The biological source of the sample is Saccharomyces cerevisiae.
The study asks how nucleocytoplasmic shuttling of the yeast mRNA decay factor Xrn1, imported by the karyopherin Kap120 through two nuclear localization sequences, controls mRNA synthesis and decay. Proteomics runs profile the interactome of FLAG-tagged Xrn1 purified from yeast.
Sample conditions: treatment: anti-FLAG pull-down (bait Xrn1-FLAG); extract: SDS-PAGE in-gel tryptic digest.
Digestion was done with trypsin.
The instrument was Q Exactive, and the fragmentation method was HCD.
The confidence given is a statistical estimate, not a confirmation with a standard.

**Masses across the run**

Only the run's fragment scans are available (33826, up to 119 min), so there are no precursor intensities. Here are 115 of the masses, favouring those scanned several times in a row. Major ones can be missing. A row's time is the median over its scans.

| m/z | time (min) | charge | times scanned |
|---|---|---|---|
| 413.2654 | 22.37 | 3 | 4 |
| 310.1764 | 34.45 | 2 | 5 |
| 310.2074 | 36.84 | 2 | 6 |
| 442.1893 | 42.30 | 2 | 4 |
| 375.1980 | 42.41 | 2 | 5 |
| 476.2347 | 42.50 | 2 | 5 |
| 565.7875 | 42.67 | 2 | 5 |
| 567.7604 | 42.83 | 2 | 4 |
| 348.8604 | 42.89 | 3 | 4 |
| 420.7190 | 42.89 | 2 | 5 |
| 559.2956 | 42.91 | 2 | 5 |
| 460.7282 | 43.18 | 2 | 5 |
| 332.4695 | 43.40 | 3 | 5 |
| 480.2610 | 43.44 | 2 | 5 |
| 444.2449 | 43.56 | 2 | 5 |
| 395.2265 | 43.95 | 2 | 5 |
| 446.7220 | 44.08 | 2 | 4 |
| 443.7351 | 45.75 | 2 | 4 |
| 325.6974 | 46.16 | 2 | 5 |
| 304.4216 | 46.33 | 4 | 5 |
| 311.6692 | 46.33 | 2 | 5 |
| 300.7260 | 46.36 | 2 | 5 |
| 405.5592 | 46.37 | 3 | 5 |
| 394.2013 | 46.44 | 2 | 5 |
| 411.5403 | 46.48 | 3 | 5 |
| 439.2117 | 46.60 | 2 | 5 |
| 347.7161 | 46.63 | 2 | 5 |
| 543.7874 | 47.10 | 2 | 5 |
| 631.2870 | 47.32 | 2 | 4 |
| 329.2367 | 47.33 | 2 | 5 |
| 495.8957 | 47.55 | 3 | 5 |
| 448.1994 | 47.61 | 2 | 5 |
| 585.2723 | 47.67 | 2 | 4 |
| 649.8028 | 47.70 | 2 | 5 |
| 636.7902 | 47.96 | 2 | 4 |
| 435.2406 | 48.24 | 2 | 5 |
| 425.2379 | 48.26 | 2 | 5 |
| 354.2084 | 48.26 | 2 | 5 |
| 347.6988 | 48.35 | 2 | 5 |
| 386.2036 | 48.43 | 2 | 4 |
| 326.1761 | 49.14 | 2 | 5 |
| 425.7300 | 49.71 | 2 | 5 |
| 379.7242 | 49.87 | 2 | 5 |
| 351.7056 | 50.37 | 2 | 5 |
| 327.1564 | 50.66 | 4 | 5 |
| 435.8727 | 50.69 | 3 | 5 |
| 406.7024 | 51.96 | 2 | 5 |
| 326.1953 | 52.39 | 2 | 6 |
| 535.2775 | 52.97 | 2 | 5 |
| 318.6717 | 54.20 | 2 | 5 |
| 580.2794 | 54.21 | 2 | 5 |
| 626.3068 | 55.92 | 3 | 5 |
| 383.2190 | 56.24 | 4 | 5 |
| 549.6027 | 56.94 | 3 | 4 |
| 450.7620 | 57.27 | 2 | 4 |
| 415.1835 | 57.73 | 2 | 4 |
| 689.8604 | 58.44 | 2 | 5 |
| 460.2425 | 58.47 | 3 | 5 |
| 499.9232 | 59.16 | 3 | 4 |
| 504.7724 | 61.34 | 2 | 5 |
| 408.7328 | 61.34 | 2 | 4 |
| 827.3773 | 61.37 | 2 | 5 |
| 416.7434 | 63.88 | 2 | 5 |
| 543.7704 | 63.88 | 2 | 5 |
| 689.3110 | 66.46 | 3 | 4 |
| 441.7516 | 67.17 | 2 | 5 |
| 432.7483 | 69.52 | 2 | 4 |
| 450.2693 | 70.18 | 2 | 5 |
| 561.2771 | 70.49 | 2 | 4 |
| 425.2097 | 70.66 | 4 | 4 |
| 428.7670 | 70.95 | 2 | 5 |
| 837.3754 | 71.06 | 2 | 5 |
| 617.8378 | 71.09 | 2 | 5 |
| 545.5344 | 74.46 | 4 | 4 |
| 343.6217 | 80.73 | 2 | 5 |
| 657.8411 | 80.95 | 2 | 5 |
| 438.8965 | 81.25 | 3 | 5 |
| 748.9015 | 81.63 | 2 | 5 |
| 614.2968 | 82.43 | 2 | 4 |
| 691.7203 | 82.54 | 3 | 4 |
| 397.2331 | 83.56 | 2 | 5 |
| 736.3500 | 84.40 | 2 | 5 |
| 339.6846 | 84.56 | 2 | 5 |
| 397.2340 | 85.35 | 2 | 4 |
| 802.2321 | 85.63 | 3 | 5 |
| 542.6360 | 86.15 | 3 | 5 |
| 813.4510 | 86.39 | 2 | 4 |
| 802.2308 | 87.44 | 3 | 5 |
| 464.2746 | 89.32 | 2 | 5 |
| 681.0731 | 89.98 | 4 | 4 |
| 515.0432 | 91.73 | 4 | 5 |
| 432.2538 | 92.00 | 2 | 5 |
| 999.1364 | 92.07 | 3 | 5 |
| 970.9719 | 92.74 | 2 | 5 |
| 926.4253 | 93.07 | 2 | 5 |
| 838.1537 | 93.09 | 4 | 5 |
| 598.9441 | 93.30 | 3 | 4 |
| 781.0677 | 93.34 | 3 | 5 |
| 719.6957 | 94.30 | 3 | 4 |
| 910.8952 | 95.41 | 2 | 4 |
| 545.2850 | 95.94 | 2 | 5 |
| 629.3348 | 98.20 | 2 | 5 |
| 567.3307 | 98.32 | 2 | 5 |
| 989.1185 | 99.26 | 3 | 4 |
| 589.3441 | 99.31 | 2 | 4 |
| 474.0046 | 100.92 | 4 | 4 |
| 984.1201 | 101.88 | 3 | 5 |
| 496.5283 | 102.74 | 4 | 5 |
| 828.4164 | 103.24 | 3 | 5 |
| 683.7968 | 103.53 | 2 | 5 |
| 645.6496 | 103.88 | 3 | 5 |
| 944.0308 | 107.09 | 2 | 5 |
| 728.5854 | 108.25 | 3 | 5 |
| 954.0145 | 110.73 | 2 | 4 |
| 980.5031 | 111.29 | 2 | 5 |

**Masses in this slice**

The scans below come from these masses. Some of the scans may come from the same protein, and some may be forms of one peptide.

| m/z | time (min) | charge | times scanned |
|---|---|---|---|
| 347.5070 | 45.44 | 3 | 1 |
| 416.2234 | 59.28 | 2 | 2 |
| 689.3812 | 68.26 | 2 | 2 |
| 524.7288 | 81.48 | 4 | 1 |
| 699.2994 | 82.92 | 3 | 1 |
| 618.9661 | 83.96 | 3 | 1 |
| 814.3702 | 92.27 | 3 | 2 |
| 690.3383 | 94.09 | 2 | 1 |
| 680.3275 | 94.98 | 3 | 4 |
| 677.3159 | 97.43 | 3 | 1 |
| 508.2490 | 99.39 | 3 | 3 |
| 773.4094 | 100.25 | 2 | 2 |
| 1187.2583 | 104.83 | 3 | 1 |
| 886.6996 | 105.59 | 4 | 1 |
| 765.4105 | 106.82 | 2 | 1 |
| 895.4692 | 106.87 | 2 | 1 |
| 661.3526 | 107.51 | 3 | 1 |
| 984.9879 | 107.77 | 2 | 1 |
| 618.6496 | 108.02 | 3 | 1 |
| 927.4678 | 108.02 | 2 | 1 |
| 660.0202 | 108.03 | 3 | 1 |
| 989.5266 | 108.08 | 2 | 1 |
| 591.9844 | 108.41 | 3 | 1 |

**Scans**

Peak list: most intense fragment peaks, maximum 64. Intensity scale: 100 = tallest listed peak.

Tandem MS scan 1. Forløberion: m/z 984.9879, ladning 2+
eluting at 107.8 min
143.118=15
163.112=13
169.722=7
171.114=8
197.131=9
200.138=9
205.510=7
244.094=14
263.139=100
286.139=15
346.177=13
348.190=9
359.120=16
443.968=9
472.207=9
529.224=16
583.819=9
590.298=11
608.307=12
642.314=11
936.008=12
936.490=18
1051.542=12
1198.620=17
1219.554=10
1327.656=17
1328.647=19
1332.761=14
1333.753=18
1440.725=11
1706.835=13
What each peak is: 263.139 is y(2), 608.307 is y(5), 1051.542 is y(9), 1198.620 is y(10), 1327.656 is y(11), 1440.725 is y(12), 171.114 is b(2), 286.139 is b(3), 529.224 is b(5), 642.314 is b(6), 1706.835 is b(15), 346.177 is y(3)-H2O, 590.298 is y(5)-H2O, 143.118 is a(2), 244.094 is int(DQ), 359.120 is int(DQD), 472.207 is int(LDQD)
Best hit: GLDQDIEFDLSKPFTPF
Confidence: high, 99%

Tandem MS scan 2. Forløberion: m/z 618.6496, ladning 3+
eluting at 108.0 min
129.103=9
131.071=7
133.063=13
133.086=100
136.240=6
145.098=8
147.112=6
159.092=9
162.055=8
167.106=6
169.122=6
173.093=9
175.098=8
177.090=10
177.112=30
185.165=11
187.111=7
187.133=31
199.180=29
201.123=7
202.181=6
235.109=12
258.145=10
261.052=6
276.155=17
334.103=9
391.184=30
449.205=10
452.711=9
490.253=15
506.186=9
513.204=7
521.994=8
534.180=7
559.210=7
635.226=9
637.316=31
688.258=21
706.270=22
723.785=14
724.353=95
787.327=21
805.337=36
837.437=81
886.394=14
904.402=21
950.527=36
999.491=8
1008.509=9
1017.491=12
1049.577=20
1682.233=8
What each peak is: 147.112 is y(1), 276.155 is y(2), 391.184 is y(3), 490.253 is y(4), 637.316 is y(5), 724.353 is y(6), 837.437 is y(7), 950.527 is y(8), 1049.577 is y(9), 173.093 is b(2), 506.186 is b(4), 635.226 is b(5), 706.270 is b(6), 805.337 is b(7), 904.402 is b(8), 1017.491 is b(9), 129.103 is y(1)-H2O, 258.145 is y(2)-H2O, 688.258 is b(6)-H2O, 787.327 is b(7)-H2O, 886.394 is b(8)-H2O, 999.491 is b(9)-H2O, 145.098 is a(2), 201.123 is int(IS), 235.109 is int(SF), 334.103 is int(DW[+31.9898]), 449.205 is int(SFVD), 534.180 is int(ADW[+31.9898]E), 159.092 is imm W
Best hit: TADW[+31.9898]EAVVLISFVDEK
Confidence: fairly high, 85%
Lower-ranked matches: something unlisted (very low, 15%)

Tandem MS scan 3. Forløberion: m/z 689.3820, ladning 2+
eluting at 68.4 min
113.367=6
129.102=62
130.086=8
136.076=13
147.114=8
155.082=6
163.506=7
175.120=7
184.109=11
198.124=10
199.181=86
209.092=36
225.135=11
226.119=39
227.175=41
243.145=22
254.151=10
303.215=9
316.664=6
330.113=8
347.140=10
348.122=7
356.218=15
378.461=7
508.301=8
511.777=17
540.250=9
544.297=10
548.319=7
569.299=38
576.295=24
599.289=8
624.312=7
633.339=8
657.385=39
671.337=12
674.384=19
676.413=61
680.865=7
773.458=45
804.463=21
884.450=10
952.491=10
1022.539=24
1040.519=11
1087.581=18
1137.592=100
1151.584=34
What each peak is: 147.114 is y(1), 303.215 is y(2), 676.413 is y(5), 804.463 is y(6), 1022.539 is y(8), 511.777 is y(8)++, 1151.584 is y(9), 576.295 is y(9)++, 227.175 is b(2), 356.218 is b(3), 129.102 is y(1)-H2O, 130.086 is y(1)-NH3, 544.297 is y(9)-CH4SO++, 199.181 is a(2), 657.385 is prec-CH4SO++, 680.865 is prec-NH3++, 330.113 is int(EAM[+15.9949]-H2O), 347.140 is int(AM[+15.9949]Q), 348.122 is int(EAM[+15.9949]), 136.076 is imm Y
Best hit: LIEAM[+15.9949]QPYLRK
Confidence: high, 99%

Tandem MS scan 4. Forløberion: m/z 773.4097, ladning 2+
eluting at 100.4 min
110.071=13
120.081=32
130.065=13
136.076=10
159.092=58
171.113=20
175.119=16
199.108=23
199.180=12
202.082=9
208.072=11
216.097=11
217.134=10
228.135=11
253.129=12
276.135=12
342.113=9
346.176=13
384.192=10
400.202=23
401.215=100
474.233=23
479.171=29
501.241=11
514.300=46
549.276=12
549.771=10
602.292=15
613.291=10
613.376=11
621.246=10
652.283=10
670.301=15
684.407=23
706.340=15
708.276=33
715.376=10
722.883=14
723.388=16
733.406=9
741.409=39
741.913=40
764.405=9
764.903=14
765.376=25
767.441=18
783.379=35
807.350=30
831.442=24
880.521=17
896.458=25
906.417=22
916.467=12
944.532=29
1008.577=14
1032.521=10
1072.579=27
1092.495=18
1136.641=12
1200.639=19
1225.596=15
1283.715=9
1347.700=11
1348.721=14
What each peak is: 175.119 is y(1), 401.215 is y(3), 514.300 is y(4), 613.376 is y(5), 684.407 is y(6), 831.442 is y(7), 944.532 is y(8), 1072.579 is y(9), 1200.639 is y(10), 1347.700 is y(11), 722.883 is y(12)++, 199.108 is b(2), 346.176 is b(3), 474.233 is b(4), 602.292 is b(5), 715.376 is b(6), 1032.521 is b(9), 384.192 is y(3)-NH3, 767.441 is y(7)-CH4SO, 880.521 is y(8)-CH4SO, 1136.641 is y(10)-CH4SO, 1283.715 is y(11)-CH4SO, 171.113 is a(2), 741.409 is prec-CH4SO++, 764.405 is prec-H2O++, 764.903 is prec-NH3++, 276.135 is int(FQ), 120.081 is imm F, 723.388 is y(12)++ M+1, 741.913 is prec-CH4SO++ M+1
Best hit: TPFQQLM[+15.9949]AVLPER
Confidence: high, 99%

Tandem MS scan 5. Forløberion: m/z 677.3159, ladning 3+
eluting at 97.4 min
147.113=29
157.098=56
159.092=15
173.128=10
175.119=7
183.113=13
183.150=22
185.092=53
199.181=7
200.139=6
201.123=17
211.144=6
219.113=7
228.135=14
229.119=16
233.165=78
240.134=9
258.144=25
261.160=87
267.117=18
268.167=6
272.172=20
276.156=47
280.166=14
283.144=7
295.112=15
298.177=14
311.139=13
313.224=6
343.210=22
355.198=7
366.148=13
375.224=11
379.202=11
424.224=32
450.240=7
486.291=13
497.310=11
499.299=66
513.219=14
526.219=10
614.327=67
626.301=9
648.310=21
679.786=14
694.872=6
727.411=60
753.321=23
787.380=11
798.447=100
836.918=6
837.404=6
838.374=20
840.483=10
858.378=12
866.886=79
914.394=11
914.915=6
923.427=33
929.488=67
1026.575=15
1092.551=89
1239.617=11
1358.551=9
What each peak is: 147.113 is y(1), 276.156 is y(2), 375.224 is y(3), 526.219 is y(4), 679.786 is y(11)++, 753.321 is y(12)++, 838.374 is y(14)++, 866.886 is y(15)++, 923.427 is y(16)++, 185.092 is b(2), 298.177 is b(3), 355.198 is b(4), 258.144 is y(2)-H2O, 858.378 is y(15)-NH3++, 914.915 is y(16)-NH3++, 280.166 is b(3)-H2O, 157.098 is a(2), 228.135 is int(LGG), 268.167 is int(PLG)
Best hit: SPLGGIFSDIEHNHC[+47.9847]VEK
Confidence: fairly high, 90%

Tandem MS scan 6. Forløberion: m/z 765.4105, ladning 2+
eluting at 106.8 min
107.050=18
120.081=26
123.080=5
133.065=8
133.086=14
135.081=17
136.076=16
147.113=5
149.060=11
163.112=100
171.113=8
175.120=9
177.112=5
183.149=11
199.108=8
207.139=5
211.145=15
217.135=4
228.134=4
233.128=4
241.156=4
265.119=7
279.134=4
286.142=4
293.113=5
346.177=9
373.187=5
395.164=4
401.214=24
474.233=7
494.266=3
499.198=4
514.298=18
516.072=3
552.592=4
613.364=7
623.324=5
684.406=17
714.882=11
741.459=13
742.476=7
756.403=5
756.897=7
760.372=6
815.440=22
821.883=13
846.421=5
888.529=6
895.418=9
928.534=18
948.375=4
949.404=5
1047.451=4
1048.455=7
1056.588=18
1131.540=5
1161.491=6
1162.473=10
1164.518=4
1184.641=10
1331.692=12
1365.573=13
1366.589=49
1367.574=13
Relative to scan 4, the neutral mass is about 16.00 Da lighter. Shared peaks include that scan's b(2), b(3), b(4), y(1), y(3), y(4), y(5) and y(6). Moved by the same mass: scan 4's y(7) to 815.440, y(8) to 928.534, y(9) to 1056.588, y(10) to 1184.641, y(11) to 1331.692.
What each peak is: 175.120 is y(1), 401.214 is y(3), 514.298 is y(4), 613.364 is y(5), 684.406 is y(6), 815.440 is y(7), 928.534 is y(8), 1056.588 is y(9), 1184.641 is y(10), 1331.692 is y(11), 714.882 is y(12)++, 199.108 is b(2), 346.177 is b(3), 474.233 is b(4), 846.421 is b(7), 171.113 is a(2), 756.403 is prec-H2O++, 756.897 is prec-NH3++, 373.187 is int(PFQ), 120.081 is imm F
Best hit: TPFQQLMAVLPER
Confidence: high, 99%

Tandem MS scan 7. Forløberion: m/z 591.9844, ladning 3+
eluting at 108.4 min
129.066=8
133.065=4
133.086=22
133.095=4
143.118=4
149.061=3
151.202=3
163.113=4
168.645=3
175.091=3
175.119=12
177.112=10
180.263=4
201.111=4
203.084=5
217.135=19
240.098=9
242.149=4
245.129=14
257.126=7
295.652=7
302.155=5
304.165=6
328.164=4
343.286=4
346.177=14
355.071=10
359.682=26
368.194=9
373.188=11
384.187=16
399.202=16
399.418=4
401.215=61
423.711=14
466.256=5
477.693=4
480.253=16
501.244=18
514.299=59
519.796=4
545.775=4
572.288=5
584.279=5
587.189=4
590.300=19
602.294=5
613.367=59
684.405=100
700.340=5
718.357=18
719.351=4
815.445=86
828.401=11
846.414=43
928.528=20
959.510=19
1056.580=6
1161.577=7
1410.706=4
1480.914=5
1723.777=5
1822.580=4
Relative to scan 6, this peptide measures about 244.12 Da heavier. The peaks in common include scan 6's y(1), y(3), y(4), y(5), y(6), y(7), y(8) and y(9). Shifted by that mass: that scan's b(3) to 590.300 (b(5) here), b(4) to 718.357 (b(6) here).
What each peak is: 175.119 is y(1), 304.165 is y(2), 401.215 is y(3), 201.111 is y(3)++, 514.299 is y(4), 613.367 is y(5), 684.405 is y(6), 815.445 is y(7), 928.528 is y(8), 1056.580 is y(9), 245.129 is b(2), 346.177 is b(3), 590.300 is b(5), 718.357 is b(6), 846.414 is b(7), 1161.577 is b(10), 384.187 is y(3)-NH3, 519.796 is y(9)-H2O++, 328.164 is b(3)-H2O, 572.288 is b(5)-H2O, 700.340 is b(6)-H2O, 828.401 is b(7)-H2O, 217.135 is a(2), 175.091 is int(MA-CO), 203.084 is int(MA), 242.149 is int(QL), 257.126 is int(QQ), 302.155 is int(MAV), 373.188 is int(PFQ), 501.244 is int(PFQQ)
Best hit: PFTPFQQLMAVLPER
Confidence: high, 99%

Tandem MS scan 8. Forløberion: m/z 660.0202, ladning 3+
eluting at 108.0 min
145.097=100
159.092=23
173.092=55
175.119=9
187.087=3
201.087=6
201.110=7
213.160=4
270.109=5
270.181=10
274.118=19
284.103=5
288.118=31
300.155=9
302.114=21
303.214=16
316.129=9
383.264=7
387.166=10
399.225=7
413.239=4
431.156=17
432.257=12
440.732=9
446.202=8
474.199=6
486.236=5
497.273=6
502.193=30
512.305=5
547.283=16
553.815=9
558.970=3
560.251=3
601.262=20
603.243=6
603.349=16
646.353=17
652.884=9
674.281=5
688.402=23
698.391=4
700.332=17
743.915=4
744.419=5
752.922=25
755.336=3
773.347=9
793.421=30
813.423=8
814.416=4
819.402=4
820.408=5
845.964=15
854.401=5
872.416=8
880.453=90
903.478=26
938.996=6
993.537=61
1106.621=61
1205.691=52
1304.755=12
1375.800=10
What each peak is: 175.119 is y(1), 303.214 is y(2), 432.257 is y(3), 547.283 is y(4), 646.353 is y(5), 793.421 is y(6), 880.453 is y(7), 440.732 is y(7)++, 993.537 is y(8), 497.273 is y(8)++, 1106.621 is y(9), 553.815 is y(9)++, 1205.691 is y(10), 603.349 is y(10)++, 1304.755 is y(11), 652.884 is y(11)++, 1375.800 is y(12), 688.402 is y(12)++, 752.922 is y(13)++, 845.964 is y(14)++, 903.478 is y(15)++, 938.996 is y(16)++, 173.092 is b(2), 288.118 is b(3), 474.199 is b(4), 603.243 is b(5), 674.281 is b(6), 773.347 is b(7), 872.416 is b(8), 743.915 is y(13)-H2O++, 270.109 is b(3)-H2O, 755.336 is b(7)-H2O, 854.401 is b(8)-H2O, 145.097 is a(2), 446.202 is a(4), 201.087 is int(EA), 213.160 is int(VL), 270.181 is int(AVV), 274.118 is int(DW-CO), 300.155 is int(EAV), 302.114 is int(DW), 316.129 is int(WE), 383.264 is int(AVVL), 387.166 is int(WEA), 399.225 is int(EAVV), 431.156 is int(DWE), 486.236 is int(WEAV), 502.193 is int(ADWE), 159.092 is imm W, 744.419 is y(13)-H2O++ M+1
Best hit: TADWEAVVLISFVDEKR
Confidence: fairly high, 90%

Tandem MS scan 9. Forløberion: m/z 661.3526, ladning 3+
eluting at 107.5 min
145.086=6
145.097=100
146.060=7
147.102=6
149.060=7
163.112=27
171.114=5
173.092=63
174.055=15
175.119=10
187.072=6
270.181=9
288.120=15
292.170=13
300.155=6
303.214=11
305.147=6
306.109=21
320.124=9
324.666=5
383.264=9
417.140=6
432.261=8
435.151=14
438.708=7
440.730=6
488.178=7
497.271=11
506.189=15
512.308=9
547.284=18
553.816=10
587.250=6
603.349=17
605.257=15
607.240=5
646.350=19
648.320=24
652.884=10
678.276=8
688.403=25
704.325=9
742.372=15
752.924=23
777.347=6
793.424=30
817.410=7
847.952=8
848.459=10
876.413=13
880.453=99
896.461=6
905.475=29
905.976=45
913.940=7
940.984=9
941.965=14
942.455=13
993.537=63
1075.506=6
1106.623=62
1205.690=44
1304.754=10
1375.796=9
Against scan 8, this peptide measures about 4.00 Da heavier. Recurring here: scan 8's y(9)++, y(10), y(10)++, y(11), y(11)++, y(12), y(12)++ and y(13)++. Shifted by that mass, divided by the ion's charge: that scan's b(5) to 607.240, b(6) to 678.276, b(7) to 777.347, b(8) to 876.413, y(15)++ to 905.475.
What each peak is: 175.119 is y(1), 303.214 is y(2), 432.261 is y(3), 547.284 is y(4), 646.350 is y(5), 793.424 is y(6), 880.453 is y(7), 440.730 is y(7)++, 993.537 is y(8), 497.271 is y(8)++, 1106.623 is y(9), 553.816 is y(9)++, 1205.690 is y(10), 603.349 is y(10)++, 1304.754 is y(11), 652.884 is y(11)++, 1375.796 is y(12), 688.403 is y(12)++, 752.924 is y(13)++, 905.475 is y(15)++, 940.984 is y(16)++, 173.092 is b(2), 288.120 is b(3), 607.240 is b(5), 678.276 is b(6), 777.347 is b(7), 876.413 is b(8), 896.461 is y(15)-H2O++, 145.097 is a(2), 171.114 is int(AV), 187.072 is int(AD), 270.181 is int(AVV), 300.155 is int(EAV), 306.109 is int(DW[+3.9949]), 320.124 is int(W[+3.9949]E), 383.264 is int(AVVL), 417.140 is int(DW[+3.9949]E-H2O), 435.151 is int(DW[+3.9949]E), 506.189 is int(ADW[+3.9949]E), 905.976 is y(15)++ M+1
Best hit: TADW[+3.9949]EAVVLISFVDEKR
Confidence: fairly high, 90%

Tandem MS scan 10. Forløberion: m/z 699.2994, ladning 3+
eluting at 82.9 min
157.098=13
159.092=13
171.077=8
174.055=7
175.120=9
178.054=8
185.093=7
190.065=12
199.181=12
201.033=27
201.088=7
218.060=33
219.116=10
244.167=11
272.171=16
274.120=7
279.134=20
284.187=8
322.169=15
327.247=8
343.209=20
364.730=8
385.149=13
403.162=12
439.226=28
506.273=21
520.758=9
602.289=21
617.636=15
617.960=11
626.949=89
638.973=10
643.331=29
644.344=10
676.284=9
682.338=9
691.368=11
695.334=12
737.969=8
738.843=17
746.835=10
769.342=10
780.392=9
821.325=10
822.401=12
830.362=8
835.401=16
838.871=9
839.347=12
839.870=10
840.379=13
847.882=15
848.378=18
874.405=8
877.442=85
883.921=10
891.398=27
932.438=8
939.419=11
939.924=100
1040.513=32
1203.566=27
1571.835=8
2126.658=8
What each peak is: 175.120 is y(1), 272.171 is y(2), 343.209 is y(3), 506.273 is y(4), 643.331 is y(5), 322.169 is y(5)++, 780.392 is y(6), 877.442 is y(7), 439.226 is y(7)++, 1040.513 is y(8), 520.758 is y(8)++, 1203.566 is y(9), 602.289 is y(9)++, 695.334 is y(10)++, 738.843 is y(11)++, 847.882 is y(12)++, 891.398 is y(13)++, 939.924 is y(14)++, 626.949 is y(14)+++, 218.060 is b(2), 838.871 is y(12)-H2O++, 190.065 is a(2), 157.098 is int(PS-CO), 185.093 is int(PS), 274.120 is int(SW), 385.149 is int(PSW[+31.9898]-H2O), 403.162 is int(PSW[+31.9898]), 159.092 is imm W, 848.378 is y(12)++ M+1
Best hit: GC[+57.0215]PSW[+31.9898]SWYYPHHYAPR
Confidence: fairly high, 90%

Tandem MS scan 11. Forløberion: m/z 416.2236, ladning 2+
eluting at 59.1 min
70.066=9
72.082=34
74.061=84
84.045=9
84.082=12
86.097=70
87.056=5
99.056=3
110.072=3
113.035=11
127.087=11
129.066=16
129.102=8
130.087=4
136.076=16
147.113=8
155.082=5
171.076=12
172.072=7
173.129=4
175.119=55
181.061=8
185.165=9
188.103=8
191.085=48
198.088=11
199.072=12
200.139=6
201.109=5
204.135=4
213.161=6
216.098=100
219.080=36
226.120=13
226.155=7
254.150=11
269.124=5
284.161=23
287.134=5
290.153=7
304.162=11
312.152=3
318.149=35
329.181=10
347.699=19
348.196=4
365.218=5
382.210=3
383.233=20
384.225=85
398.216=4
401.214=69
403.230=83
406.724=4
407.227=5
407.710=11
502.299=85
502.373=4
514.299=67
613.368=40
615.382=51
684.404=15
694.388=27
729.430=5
Relative to scan 4, the neutral mass is about 714.37 Da lighter. Shared peaks include that scan's y(1), y(3), y(4), y(5) and y(6). Moved by the same mass: that scan's b(9) to 318.149 (b(3) here).
What each peak is: 175.119 is y(1), 304.162 is y(2), 401.214 is y(3), 514.299 is y(4), 613.368 is y(5), 684.404 is y(6), 219.080 is b(2), 318.149 is b(3), 287.134 is y(2)-NH3, 155.082 is b(2)-CH4SO, 254.150 is b(3)-CH4SO, 191.085 is a(2), 290.153 is a(3), 384.225 is prec-CH4SO++, 407.710 is prec-NH3++, 70.066 is imm P, 72.082 is imm V, 84.045 is imm E-H2O, 86.097 is imm L/I
Best hit: M[+15.9949]AVLPER
Confidence: high, 99%

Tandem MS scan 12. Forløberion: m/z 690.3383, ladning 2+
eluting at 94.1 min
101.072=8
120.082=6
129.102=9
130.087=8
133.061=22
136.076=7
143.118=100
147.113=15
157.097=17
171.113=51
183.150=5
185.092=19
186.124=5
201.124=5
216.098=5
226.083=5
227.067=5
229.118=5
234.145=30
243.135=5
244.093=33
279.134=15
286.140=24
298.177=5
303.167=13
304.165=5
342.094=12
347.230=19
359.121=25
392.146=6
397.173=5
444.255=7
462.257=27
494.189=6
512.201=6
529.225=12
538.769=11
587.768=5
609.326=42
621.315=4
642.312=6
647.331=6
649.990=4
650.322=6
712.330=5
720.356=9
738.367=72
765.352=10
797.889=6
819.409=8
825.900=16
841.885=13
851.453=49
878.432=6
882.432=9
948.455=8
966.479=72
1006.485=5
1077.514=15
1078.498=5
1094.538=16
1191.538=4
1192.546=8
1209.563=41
Compared with scan 1, the neutral mass is about 589.30 Da lighter. Shared peaks include scan 1's b(2), b(3), b(5) and b(6). Shifted by that mass: that scan's y(10) to 609.326 (y(5) here), y(11) to 738.367 (y(6) here).
What each peak is: 147.113 is y(1), 234.145 is y(2), 347.230 is y(3), 462.257 is y(4), 609.326 is y(5), 738.367 is y(6), 851.453 is y(7), 966.479 is y(8), 1094.538 is y(9), 1209.563 is y(10), 171.113 is b(2), 286.140 is b(3), 529.225 is b(5), 642.312 is b(6), 129.102 is y(1)-H2O, 130.087 is y(1)-NH3, 720.356 is y(6)-H2O, 1077.514 is y(9)-NH3, 538.769 is y(9)-H2O++, 1192.546 is y(10)-NH3, 397.173 is b(4)-NH3, 512.201 is b(5)-NH3, 143.118 is a(2), 201.124 is int(LS), 216.098 is int(DQ-CO), 229.118 is int(LD), 243.135 is int(IE), 244.093 is int(DQ), 359.121 is int(DQD), 392.146 is int(EFD), 101.072 is imm Q, 120.082 is imm F
Best hit: GLDQDIEFDLSK
Confidence: high, 99%

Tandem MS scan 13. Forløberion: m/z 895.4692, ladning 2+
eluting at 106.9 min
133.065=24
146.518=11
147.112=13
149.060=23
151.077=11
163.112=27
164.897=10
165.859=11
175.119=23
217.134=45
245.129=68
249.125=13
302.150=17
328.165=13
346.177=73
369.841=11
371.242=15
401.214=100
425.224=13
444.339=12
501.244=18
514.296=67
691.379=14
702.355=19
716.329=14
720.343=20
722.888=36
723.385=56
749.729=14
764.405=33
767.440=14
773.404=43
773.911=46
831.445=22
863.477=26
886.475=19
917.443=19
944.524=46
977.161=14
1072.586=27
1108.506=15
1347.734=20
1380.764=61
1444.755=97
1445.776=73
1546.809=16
Against scan 7, the neutral mass is about 15.99 Da heavier. Recurring here: that scan's b(2), b(3), y(1), y(3) and y(4). Moved by the same mass: that scan's y(7) to 831.445, y(8) to 944.524, y(9) to 1072.586.
What each peak is: 175.119 is y(1), 401.214 is y(3), 514.296 is y(4), 831.445 is y(7), 944.524 is y(8), 1072.586 is y(9), 1347.734 is y(11), 1444.755 is y(12), 722.888 is y(12)++, 773.404 is y(13)++, 245.129 is b(2), 346.177 is b(3), 767.440 is y(7)-CH4SO, 1380.764 is y(12)-CH4SO, 764.405 is y(13)-H2O++, 328.165 is b(3)-H2O, 425.224 is b(4)-H2O, 217.134 is a(2), 863.477 is prec-CH4SO++, 886.475 is prec-H2O++, 249.125 is int(FT), 501.244 is int(PFQQ), 723.385 is y(12)++ M+1, 773.911 is y(13)++ M+1
Best hit: PFTPFQQLM[+15.9949]AVLPER
Confidence: high, 99%

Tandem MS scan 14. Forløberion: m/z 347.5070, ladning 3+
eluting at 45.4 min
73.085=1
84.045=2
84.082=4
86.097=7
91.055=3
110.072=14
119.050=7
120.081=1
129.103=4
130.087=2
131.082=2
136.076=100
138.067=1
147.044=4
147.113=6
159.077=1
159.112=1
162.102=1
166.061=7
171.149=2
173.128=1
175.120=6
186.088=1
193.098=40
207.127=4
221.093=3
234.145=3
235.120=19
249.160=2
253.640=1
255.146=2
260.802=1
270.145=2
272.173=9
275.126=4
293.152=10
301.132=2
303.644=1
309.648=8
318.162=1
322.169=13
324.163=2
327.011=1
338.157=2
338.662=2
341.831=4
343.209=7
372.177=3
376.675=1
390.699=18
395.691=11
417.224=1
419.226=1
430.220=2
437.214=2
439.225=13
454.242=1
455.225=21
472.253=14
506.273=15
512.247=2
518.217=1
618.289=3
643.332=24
Compared with scan 10, this peptide measures about 1055.38 Da lighter. Recurring here: that scan's y(1), y(2), y(3), y(4), y(5), y(5)++ and y(7)++.
What each peak is: 175.120 is y(1), 272.173 is y(2), 343.209 is y(3), 506.273 is y(4), 253.640 is y(4)++, 643.332 is y(5), 322.169 is y(5)++, 390.699 is y(6)++, 260.802 is y(6)+++, 439.225 is y(7)++, 293.152 is y(7)+++, 255.146 is y(2)-NH3, 341.831 is prec-NH3+++, 235.120 is int(PH), 275.126 is int(HH), 301.132 is int(HY), 372.177 is int(PHH), 110.072 is imm H, 136.076 is imm Y
Best hit: YPHHYAPR
Confidence: high, 99%

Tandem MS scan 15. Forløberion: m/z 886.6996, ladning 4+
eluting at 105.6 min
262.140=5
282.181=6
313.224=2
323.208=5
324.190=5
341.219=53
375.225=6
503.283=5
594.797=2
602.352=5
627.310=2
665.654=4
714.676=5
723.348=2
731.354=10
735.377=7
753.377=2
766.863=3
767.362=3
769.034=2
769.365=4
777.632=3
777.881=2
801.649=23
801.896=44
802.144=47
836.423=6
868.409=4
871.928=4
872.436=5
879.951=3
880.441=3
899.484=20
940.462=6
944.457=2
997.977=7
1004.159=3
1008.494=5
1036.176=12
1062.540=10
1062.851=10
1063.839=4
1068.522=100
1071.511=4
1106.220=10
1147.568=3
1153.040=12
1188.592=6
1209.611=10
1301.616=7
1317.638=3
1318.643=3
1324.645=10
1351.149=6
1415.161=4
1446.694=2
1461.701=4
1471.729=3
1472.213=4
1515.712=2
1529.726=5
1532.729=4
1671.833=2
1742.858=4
What each peak is: 262.140 is y(2), 375.225 is y(3), 503.283 is y(4), 602.352 is y(5), 899.484 is y(8), 1062.540 is y(9), 1209.611 is y(10), 1324.645 is y(11), 1461.701 is y(12), 731.354 is y(12)++, 1671.833 is y(14), 836.423 is y(14)++, 1008.494 is y(17)++, 1036.176 is y(26)+++, 1068.522 is y(27)+++, 1106.220 is y(28)+++, 341.219 is b(3), 323.208 is b(3)-H2O, 324.190 is b(3)-NH3, 313.224 is a(3)
Best hit: NLIPPAFRPLMYDEQSPIHDFYPAEVQLDK
Confidence: high, 99%

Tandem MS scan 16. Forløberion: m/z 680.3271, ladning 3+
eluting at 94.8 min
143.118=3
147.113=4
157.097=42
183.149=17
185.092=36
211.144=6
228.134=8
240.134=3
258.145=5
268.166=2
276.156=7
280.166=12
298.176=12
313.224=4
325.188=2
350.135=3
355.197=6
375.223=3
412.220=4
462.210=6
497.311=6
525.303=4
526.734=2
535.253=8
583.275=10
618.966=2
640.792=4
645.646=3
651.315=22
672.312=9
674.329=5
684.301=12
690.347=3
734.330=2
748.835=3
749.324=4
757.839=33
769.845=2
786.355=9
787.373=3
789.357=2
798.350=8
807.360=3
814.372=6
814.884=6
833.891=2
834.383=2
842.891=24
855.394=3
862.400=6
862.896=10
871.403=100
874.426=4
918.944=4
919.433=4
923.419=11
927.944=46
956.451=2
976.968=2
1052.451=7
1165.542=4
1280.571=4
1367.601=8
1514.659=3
Against scan 5, the neutral mass is about 9.03 Da heavier. Recurring here: that scan's b(2), b(3), b(4), y(1), y(2) and y(3). Shifted by that mass, divided by the ion's charge: that scan's y(4) to 535.253, y(11)++ to 684.301, y(12)++ to 757.839, y(14)++ to 842.891, y(15)++ to 871.403.
What each peak is: 147.113 is y(1), 276.156 is y(2), 375.223 is y(3), 535.253 is y(4), 672.312 is y(5), 786.355 is y(6), 923.419 is y(7), 462.210 is y(7)++, 1052.451 is y(8), 526.734 is y(8)++, 1165.542 is y(9), 583.275 is y(9)++, 1280.571 is y(10), 640.792 is y(10)++, 1367.601 is y(11), 684.301 is y(11)++, 1514.659 is y(12), 757.839 is y(12)++, 814.372 is y(13)++, 842.891 is y(14)++, 871.403 is y(15)++, 927.944 is y(16)++, 618.966 is y(16)+++, 651.315 is y(17)+++, 185.092 is b(2), 298.176 is b(3), 355.197 is b(4), 412.220 is b(5), 525.303 is b(6), 874.426 is b(9), 258.145 is y(2)-H2O, 748.835 is y(12)-H2O++, 749.324 is y(12)-NH3++, 833.891 is y(14)-H2O++, 834.383 is y(14)-NH3++, 862.400 is y(15)-H2O++, 862.896 is y(15)-NH3++, 918.944 is y(16)-H2O++, 919.433 is y(16)-NH3++, 280.166 is b(3)-H2O, 157.097 is a(2), 497.311 is a(6), 674.329 is prec-H2O+++, 183.149 is int(PL-CO), 211.144 is int(PL), 228.134 is int(LGG), 268.166 is int(PLG), 325.188 is int(PLGG), 350.135 is int(FSD)
Best hit: SPLGGIFSDIEHNHC[+57.0215]VEK
Confidence: high, 99%

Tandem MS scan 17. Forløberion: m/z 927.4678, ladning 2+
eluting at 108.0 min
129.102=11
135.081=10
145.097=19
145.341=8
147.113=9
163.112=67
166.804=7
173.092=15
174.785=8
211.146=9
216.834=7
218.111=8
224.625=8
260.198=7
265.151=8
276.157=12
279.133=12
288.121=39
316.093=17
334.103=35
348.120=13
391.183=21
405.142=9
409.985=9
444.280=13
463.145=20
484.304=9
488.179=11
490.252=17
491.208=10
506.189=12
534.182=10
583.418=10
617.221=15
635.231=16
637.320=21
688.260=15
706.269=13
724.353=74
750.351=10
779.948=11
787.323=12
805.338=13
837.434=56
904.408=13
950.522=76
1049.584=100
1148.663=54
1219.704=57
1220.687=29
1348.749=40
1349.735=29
Same neutral mass as scan 2, at another charge and at about the same time. Shared peaks include scan 2's y(2), y(3), y(4), y(5), y(6), y(7), y(8) and y(9).
What each peak is: 147.113 is y(1), 276.157 is y(2), 391.183 is y(3), 490.252 is y(4), 637.320 is y(5), 724.353 is y(6), 837.434 is y(7), 950.522 is y(8), 1049.584 is y(9), 1148.663 is y(10), 1219.704 is y(11), 1348.749 is y(12), 173.092 is b(2), 288.121 is b(3), 506.189 is b(4), 635.231 is b(5), 706.269 is b(6), 805.338 is b(7), 904.408 is b(8), 129.102 is y(1)-H2O, 488.179 is b(4)-H2O, 617.221 is b(5)-H2O, 688.260 is b(6)-H2O, 787.323 is b(7)-H2O, 145.097 is a(2), 334.103 is int(DW[+31.9898]), 348.120 is int(W[+31.9898]E), 405.142 is int(ADW[+31.9898]), 463.145 is int(DW[+31.9898]E), 534.182 is int(ADW[+31.9898]E)
Best hit: TADW[+31.9898]EAVVLISFVDEK
Confidence: fairly high, 90%

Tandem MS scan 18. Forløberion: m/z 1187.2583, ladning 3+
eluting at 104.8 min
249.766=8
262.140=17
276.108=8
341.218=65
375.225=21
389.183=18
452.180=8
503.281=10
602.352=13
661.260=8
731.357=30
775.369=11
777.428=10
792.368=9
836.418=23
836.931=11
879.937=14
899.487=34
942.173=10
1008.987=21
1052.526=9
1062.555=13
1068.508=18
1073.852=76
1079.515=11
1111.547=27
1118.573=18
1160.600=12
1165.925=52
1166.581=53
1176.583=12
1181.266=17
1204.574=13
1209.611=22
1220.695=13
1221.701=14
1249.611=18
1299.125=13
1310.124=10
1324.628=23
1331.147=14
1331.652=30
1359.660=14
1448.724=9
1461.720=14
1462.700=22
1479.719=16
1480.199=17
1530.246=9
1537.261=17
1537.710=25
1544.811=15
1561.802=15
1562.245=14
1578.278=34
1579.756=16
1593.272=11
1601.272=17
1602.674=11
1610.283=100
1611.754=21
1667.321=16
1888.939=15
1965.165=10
Relative to scan 15, the neutral mass is about 15.98 Da heavier. The peaks in common include that scan's y(5), y(8), y(9), y(10), y(11), y(12), y(12)++ and y(14)++. Shifted by that mass, divided by the ion's charge: that scan's y(27)+++ to 1073.852, y(28)+++ to 1111.547.
What each peak is: 262.140 is y(2), 375.225 is y(3), 503.281 is y(4), 602.352 is y(5), 899.487 is y(8), 1062.555 is y(9), 1209.611 is y(10), 1324.628 is y(11), 1461.720 is y(12), 731.357 is y(12)++, 836.418 is y(14)++, 879.937 is y(15)++, 1610.283 is y(27)++, 1073.852 is y(27)+++, 1111.547 is y(28)+++, 341.218 is b(3), 1544.811 is b(13), 1888.939 is b(16), 1118.573 is b(19)++, 1249.611 is b(21)++, 1331.147 is b(22)++, 1479.719 is b(25)++, 1593.272 is b(27)++, 1578.278 is y(27)-CH4SO++, 1601.272 is y(27)-H2O++, 1165.925 is prec-CH4SO+++, 1181.266 is prec-H2O+++, 1331.652 is b(22)++ M+1
Best hit: NLIPPAFRPLM[+15.9949]YDEQSPIHDFYPAEVQLDK
Confidence: fairly high, 90%

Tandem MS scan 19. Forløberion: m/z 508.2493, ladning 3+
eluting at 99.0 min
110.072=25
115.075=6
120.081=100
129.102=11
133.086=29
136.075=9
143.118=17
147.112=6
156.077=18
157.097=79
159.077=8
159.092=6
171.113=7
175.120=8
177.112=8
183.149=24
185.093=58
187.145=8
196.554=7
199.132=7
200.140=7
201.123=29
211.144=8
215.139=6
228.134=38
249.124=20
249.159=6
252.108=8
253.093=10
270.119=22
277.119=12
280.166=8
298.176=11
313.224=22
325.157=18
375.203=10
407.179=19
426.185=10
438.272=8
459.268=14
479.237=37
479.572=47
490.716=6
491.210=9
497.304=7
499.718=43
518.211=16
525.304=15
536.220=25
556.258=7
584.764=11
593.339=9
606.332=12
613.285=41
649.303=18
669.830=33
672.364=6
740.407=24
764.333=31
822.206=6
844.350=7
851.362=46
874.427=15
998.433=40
Against scan 16, the neutral mass is about 516.23 Da lighter. Shared peaks include scan 16's b(2), b(3), b(6) and b(9). Moved by the same mass: that scan's y(5) to 156.077 (y(1) here), y(6) to 270.119 (y(2) here), y(7) to 407.179 (y(3) here), y(8) to 536.220 (y(4) here), y(9) to 649.303 (y(5) here).
What each peak is: 156.077 is y(1), 270.119 is y(2), 407.179 is y(3), 536.220 is y(4), 649.303 is y(5), 325.157 is y(5)++, 764.333 is y(6), 851.362 is y(7), 426.185 is y(7)++, 998.433 is y(8), 499.718 is y(8)++, 556.258 is y(9)++, 584.764 is y(10)++, 613.285 is y(11)++, 669.830 is y(12)++, 479.237 is y(13)+++, 185.093 is b(2), 298.176 is b(3), 525.304 is b(6), 672.364 is b(7), 874.427 is b(9), 252.108 is y(2)-H2O, 253.093 is y(2)-NH3, 518.211 is y(4)-H2O, 490.716 is y(8)-H2O++, 491.210 is y(8)-NH3++, 280.166 is b(3)-H2O, 157.097 is a(2), 497.304 is a(6), 143.118 is int(LG-CO), 171.113 is int(LG), 183.149 is int(PL-CO), 211.144 is int(PL), 228.134 is int(LGG), 375.203 is int(GGIF), 438.272 is int(PLGGI), 110.072 is imm H, 120.081 is imm F, 479.572 is y(13)+++ M+1
Best hit: SPLGGIFSDIEHNH
Confidence: high, 99%

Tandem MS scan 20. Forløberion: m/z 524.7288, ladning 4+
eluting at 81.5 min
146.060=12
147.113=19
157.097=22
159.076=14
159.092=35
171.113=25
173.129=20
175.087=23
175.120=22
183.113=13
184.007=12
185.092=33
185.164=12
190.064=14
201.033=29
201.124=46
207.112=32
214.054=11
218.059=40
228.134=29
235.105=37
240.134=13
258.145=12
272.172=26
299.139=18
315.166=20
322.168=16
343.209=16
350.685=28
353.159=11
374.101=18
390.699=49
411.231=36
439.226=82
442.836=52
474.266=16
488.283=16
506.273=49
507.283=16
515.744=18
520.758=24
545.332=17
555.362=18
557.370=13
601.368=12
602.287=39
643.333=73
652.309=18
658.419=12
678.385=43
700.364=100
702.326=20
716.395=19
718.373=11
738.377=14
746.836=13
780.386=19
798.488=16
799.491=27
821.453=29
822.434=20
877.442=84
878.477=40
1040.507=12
What each peak is: 175.120 is y(1), 272.172 is y(2), 343.209 is y(3), 506.273 is y(4), 643.333 is y(5), 322.168 is y(5)++, 780.386 is y(6), 390.699 is y(6)++, 877.442 is y(7), 439.226 is y(7)++, 1040.507 is y(8), 520.758 is y(8)++, 602.287 is y(9)++, 218.059 is b(2), 190.064 is a(2), 159.092 is imm W
Best hit: GC[+57.0215]PSWSW[+31.9898]YYPHHYAPR
Confidence: low, 45%
Lower-ranked matches: GC[+57.0215]PSW[+31.9898]SWYYPHHYAPR (low, 40%); something unlisted (very low, 15%)

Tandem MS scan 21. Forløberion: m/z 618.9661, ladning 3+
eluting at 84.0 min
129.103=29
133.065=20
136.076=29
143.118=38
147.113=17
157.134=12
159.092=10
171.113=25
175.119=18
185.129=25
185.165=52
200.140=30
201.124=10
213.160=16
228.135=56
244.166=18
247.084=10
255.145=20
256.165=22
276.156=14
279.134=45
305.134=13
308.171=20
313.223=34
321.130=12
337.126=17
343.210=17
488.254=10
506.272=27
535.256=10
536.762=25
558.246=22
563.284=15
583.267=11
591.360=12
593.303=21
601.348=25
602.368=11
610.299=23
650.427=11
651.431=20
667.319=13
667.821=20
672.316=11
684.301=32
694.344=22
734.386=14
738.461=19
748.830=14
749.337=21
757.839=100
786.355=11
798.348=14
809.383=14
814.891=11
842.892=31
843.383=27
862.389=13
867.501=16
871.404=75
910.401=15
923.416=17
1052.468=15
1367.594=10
Compared with scan 16, the neutral mass is about 184.08 Da lighter. Shared peaks include scan 16's y(6), y(7), y(8), y(11), y(11)++, y(12)++, y(14)++ and y(15)++. Shifted by that mass: that scan's b(4) to 171.113 (b(2) here), b(5) to 228.135 (b(3) here).
What each peak is: 147.113 is y(1), 276.156 is y(2), 535.256 is y(4), 672.316 is y(5), 786.355 is y(6), 923.416 is y(7), 1052.468 is y(8), 1367.594 is y(11), 684.301 is y(11)++, 757.839 is y(12)++, 842.892 is y(14)++, 871.404 is y(15)++, 171.113 is b(2), 228.135 is b(3), 129.103 is y(1)-H2O, 748.830 is y(12)-H2O++, 143.118 is a(2), 200.140 is a(3), 749.337 is y(12)-H2O++ M+1
Best hit: LGGIFSDIEHNHC[+57.0215]VEK
Confidence: high, 99%

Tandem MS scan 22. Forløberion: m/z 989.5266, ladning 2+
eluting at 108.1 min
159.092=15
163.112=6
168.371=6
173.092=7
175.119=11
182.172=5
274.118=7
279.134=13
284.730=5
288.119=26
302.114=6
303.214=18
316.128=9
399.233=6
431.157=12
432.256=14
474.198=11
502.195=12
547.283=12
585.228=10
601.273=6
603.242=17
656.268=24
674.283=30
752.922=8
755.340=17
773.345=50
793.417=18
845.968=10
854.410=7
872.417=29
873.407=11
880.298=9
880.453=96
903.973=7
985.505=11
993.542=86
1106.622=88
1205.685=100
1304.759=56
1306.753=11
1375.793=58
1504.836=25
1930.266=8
Same neutral mass as scan 8, at another charge and at about the same time. Recurring here: scan 8's y(7), y(8), y(9), y(10), y(11), y(12), y(13)++ and y(14)++.
What each peak is: 175.119 is y(1), 303.214 is y(2), 432.256 is y(3), 547.283 is y(4), 793.417 is y(6), 880.453 is y(7), 993.542 is y(8), 1106.622 is y(9), 1205.685 is y(10), 1304.759 is y(11), 1375.793 is y(12), 1504.836 is y(13), 752.922 is y(13)++, 845.968 is y(14)++, 173.092 is b(2), 288.119 is b(3), 474.198 is b(4), 603.242 is b(5), 674.283 is b(6), 773.345 is b(7), 872.417 is b(8), 985.505 is b(9), 585.228 is b(5)-H2O, 656.268 is b(6)-H2O, 755.340 is b(7)-H2O, 854.410 is b(8)-H2O, 274.118 is int(DW-CO), 302.114 is int(DW), 316.128 is int(WE), 431.157 is int(DWE), 502.195 is int(ADWE), 159.092 is imm W
Best hit: TADWEAVVLISFVDEKR
Confidence: fairly high, 90%

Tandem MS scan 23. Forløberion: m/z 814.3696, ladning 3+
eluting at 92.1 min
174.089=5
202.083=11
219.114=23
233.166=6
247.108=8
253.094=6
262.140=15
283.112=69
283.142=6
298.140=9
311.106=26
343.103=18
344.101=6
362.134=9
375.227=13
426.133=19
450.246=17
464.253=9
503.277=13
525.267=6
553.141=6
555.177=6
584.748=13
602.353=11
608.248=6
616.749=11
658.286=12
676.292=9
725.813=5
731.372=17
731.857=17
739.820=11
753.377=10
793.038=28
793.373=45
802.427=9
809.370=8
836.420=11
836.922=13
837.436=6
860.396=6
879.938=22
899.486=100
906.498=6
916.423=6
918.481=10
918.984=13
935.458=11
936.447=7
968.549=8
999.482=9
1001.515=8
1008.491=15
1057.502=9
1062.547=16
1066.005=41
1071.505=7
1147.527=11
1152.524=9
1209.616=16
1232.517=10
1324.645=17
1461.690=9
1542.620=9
Against scan 18, this peptide measures about 1118.67 Da lighter. Shared peaks include scan 18's y(5), y(8), y(9), y(10), y(11), y(12), y(14)++ and y(15)++. Shifted by that mass: that scan's b(13) to 426.133 (b(3) here).
What each peak is: 262.140 is y(2), 375.227 is y(3), 503.277 is y(4), 602.353 is y(5), 802.427 is y(7), 899.486 is y(8), 450.246 is y(8)++, 1062.547 is y(9), 1209.616 is y(10), 1324.645 is y(11), 1461.690 is y(12), 836.420 is y(14)++, 879.938 is y(15)++, 1008.491 is y(17)++, 1066.005 is y(18)++, 1147.527 is y(19)++, 311.106 is b(2), 426.133 is b(3), 555.177 is b(4), 616.749 is b(10)++, 1542.620 is b(12), 935.458 is y(16)-NH3++, 999.482 is y(17)-H2O++, 247.108 is b(2)-CH4SO, 362.134 is b(3)-CH4SO, 283.112 is a(2), 793.038 is prec-CH4SO+++, 253.094 is int(HD), 298.140 is int(PAE), 525.267 is int(PAEVQ), 793.373 is prec-CH4SO+++ M+1, 836.922 is y(14)++ M+1
Best hit: M[+15.9949]YDEQSPIHDFYPAEVQLDK
Confidence: high, 99%

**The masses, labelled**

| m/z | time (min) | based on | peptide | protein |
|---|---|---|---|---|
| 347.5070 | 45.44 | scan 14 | YPHHYAPR | XRN1 |
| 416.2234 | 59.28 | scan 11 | M[+15.9949]AVLPER | XRN1 |
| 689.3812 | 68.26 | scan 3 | LIEAM[+15.9949]QPYLRK | XRN1 |
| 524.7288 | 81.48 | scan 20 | GC[+57.0215]PSWSW[+31.9898]YYPHHYAPR (site uncertain) | XRN1 |
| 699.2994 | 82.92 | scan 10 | GC[+57.0215]PSW[+31.9898]SWYYPHHYAPR | XRN1 |
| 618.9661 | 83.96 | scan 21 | LGGIFSDIEHNHC[+57.0215]VEK | XRN1 |
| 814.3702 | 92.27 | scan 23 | M[+15.9949]YDEQSPIHDFYPAEVQLDK | XRN1 |
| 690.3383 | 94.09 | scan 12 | GLDQDIEFDLSK | XRN1 |
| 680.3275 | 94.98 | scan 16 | SPLGGIFSDIEHNHC[+57.0215]VEK | XRN1 |
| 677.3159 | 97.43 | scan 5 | SPLGGIFSDIEHNHC[+47.9847]VEK | XRN1 |
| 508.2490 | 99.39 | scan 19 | SPLGGIFSDIEHNH | XRN1 |
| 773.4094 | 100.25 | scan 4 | TPFQQLM[+15.9949]AVLPER | XRN1 |
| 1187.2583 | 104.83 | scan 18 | NLIPPAFRPLM[+15.9949]YDEQSPIHDFYPAEVQLDK | XRN1 |
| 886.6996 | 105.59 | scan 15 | NLIPPAFRPLMYDEQSPIHDFYPAEVQLDK | XRN1 |
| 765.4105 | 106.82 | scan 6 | TPFQQLMAVLPER | XRN1 |
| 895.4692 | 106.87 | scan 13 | PFTPFQQLM[+15.9949]AVLPER | XRN1 |
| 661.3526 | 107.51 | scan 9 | TADW[+3.9949]EAVVLISFVDEKR | XRN1 |
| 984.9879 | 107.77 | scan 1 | GLDQDIEFDLSKPFTPF | XRN1 |
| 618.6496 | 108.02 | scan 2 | TADW[+31.9898]EAVVLISFVDEK | XRN1 |
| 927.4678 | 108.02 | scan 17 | TADW[+31.9898]EAVVLISFVDEK | XRN1 |
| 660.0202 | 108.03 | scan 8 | TADWEAVVLISFVDEKR | XRN1 |
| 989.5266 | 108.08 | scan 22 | TADWEAVVLISFVDEKR | XRN1 |
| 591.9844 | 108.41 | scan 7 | PFTPFQQLMAVLPER | XRN1 |

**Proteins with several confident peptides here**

- Scans 1, 2, 3, 4, 5, 6, 7, 8, 9, 10, 11, 12, 13, 14, 15, 16, 17, 18, 19, 20, 21, 22 and 23: 15 peptides of 5'-3' exoribonuclease 1 (XRN1, P22147). These scans cover residues 551-566, 573-599, 602-631, 635-662 and 691-708 of its 1528 residues.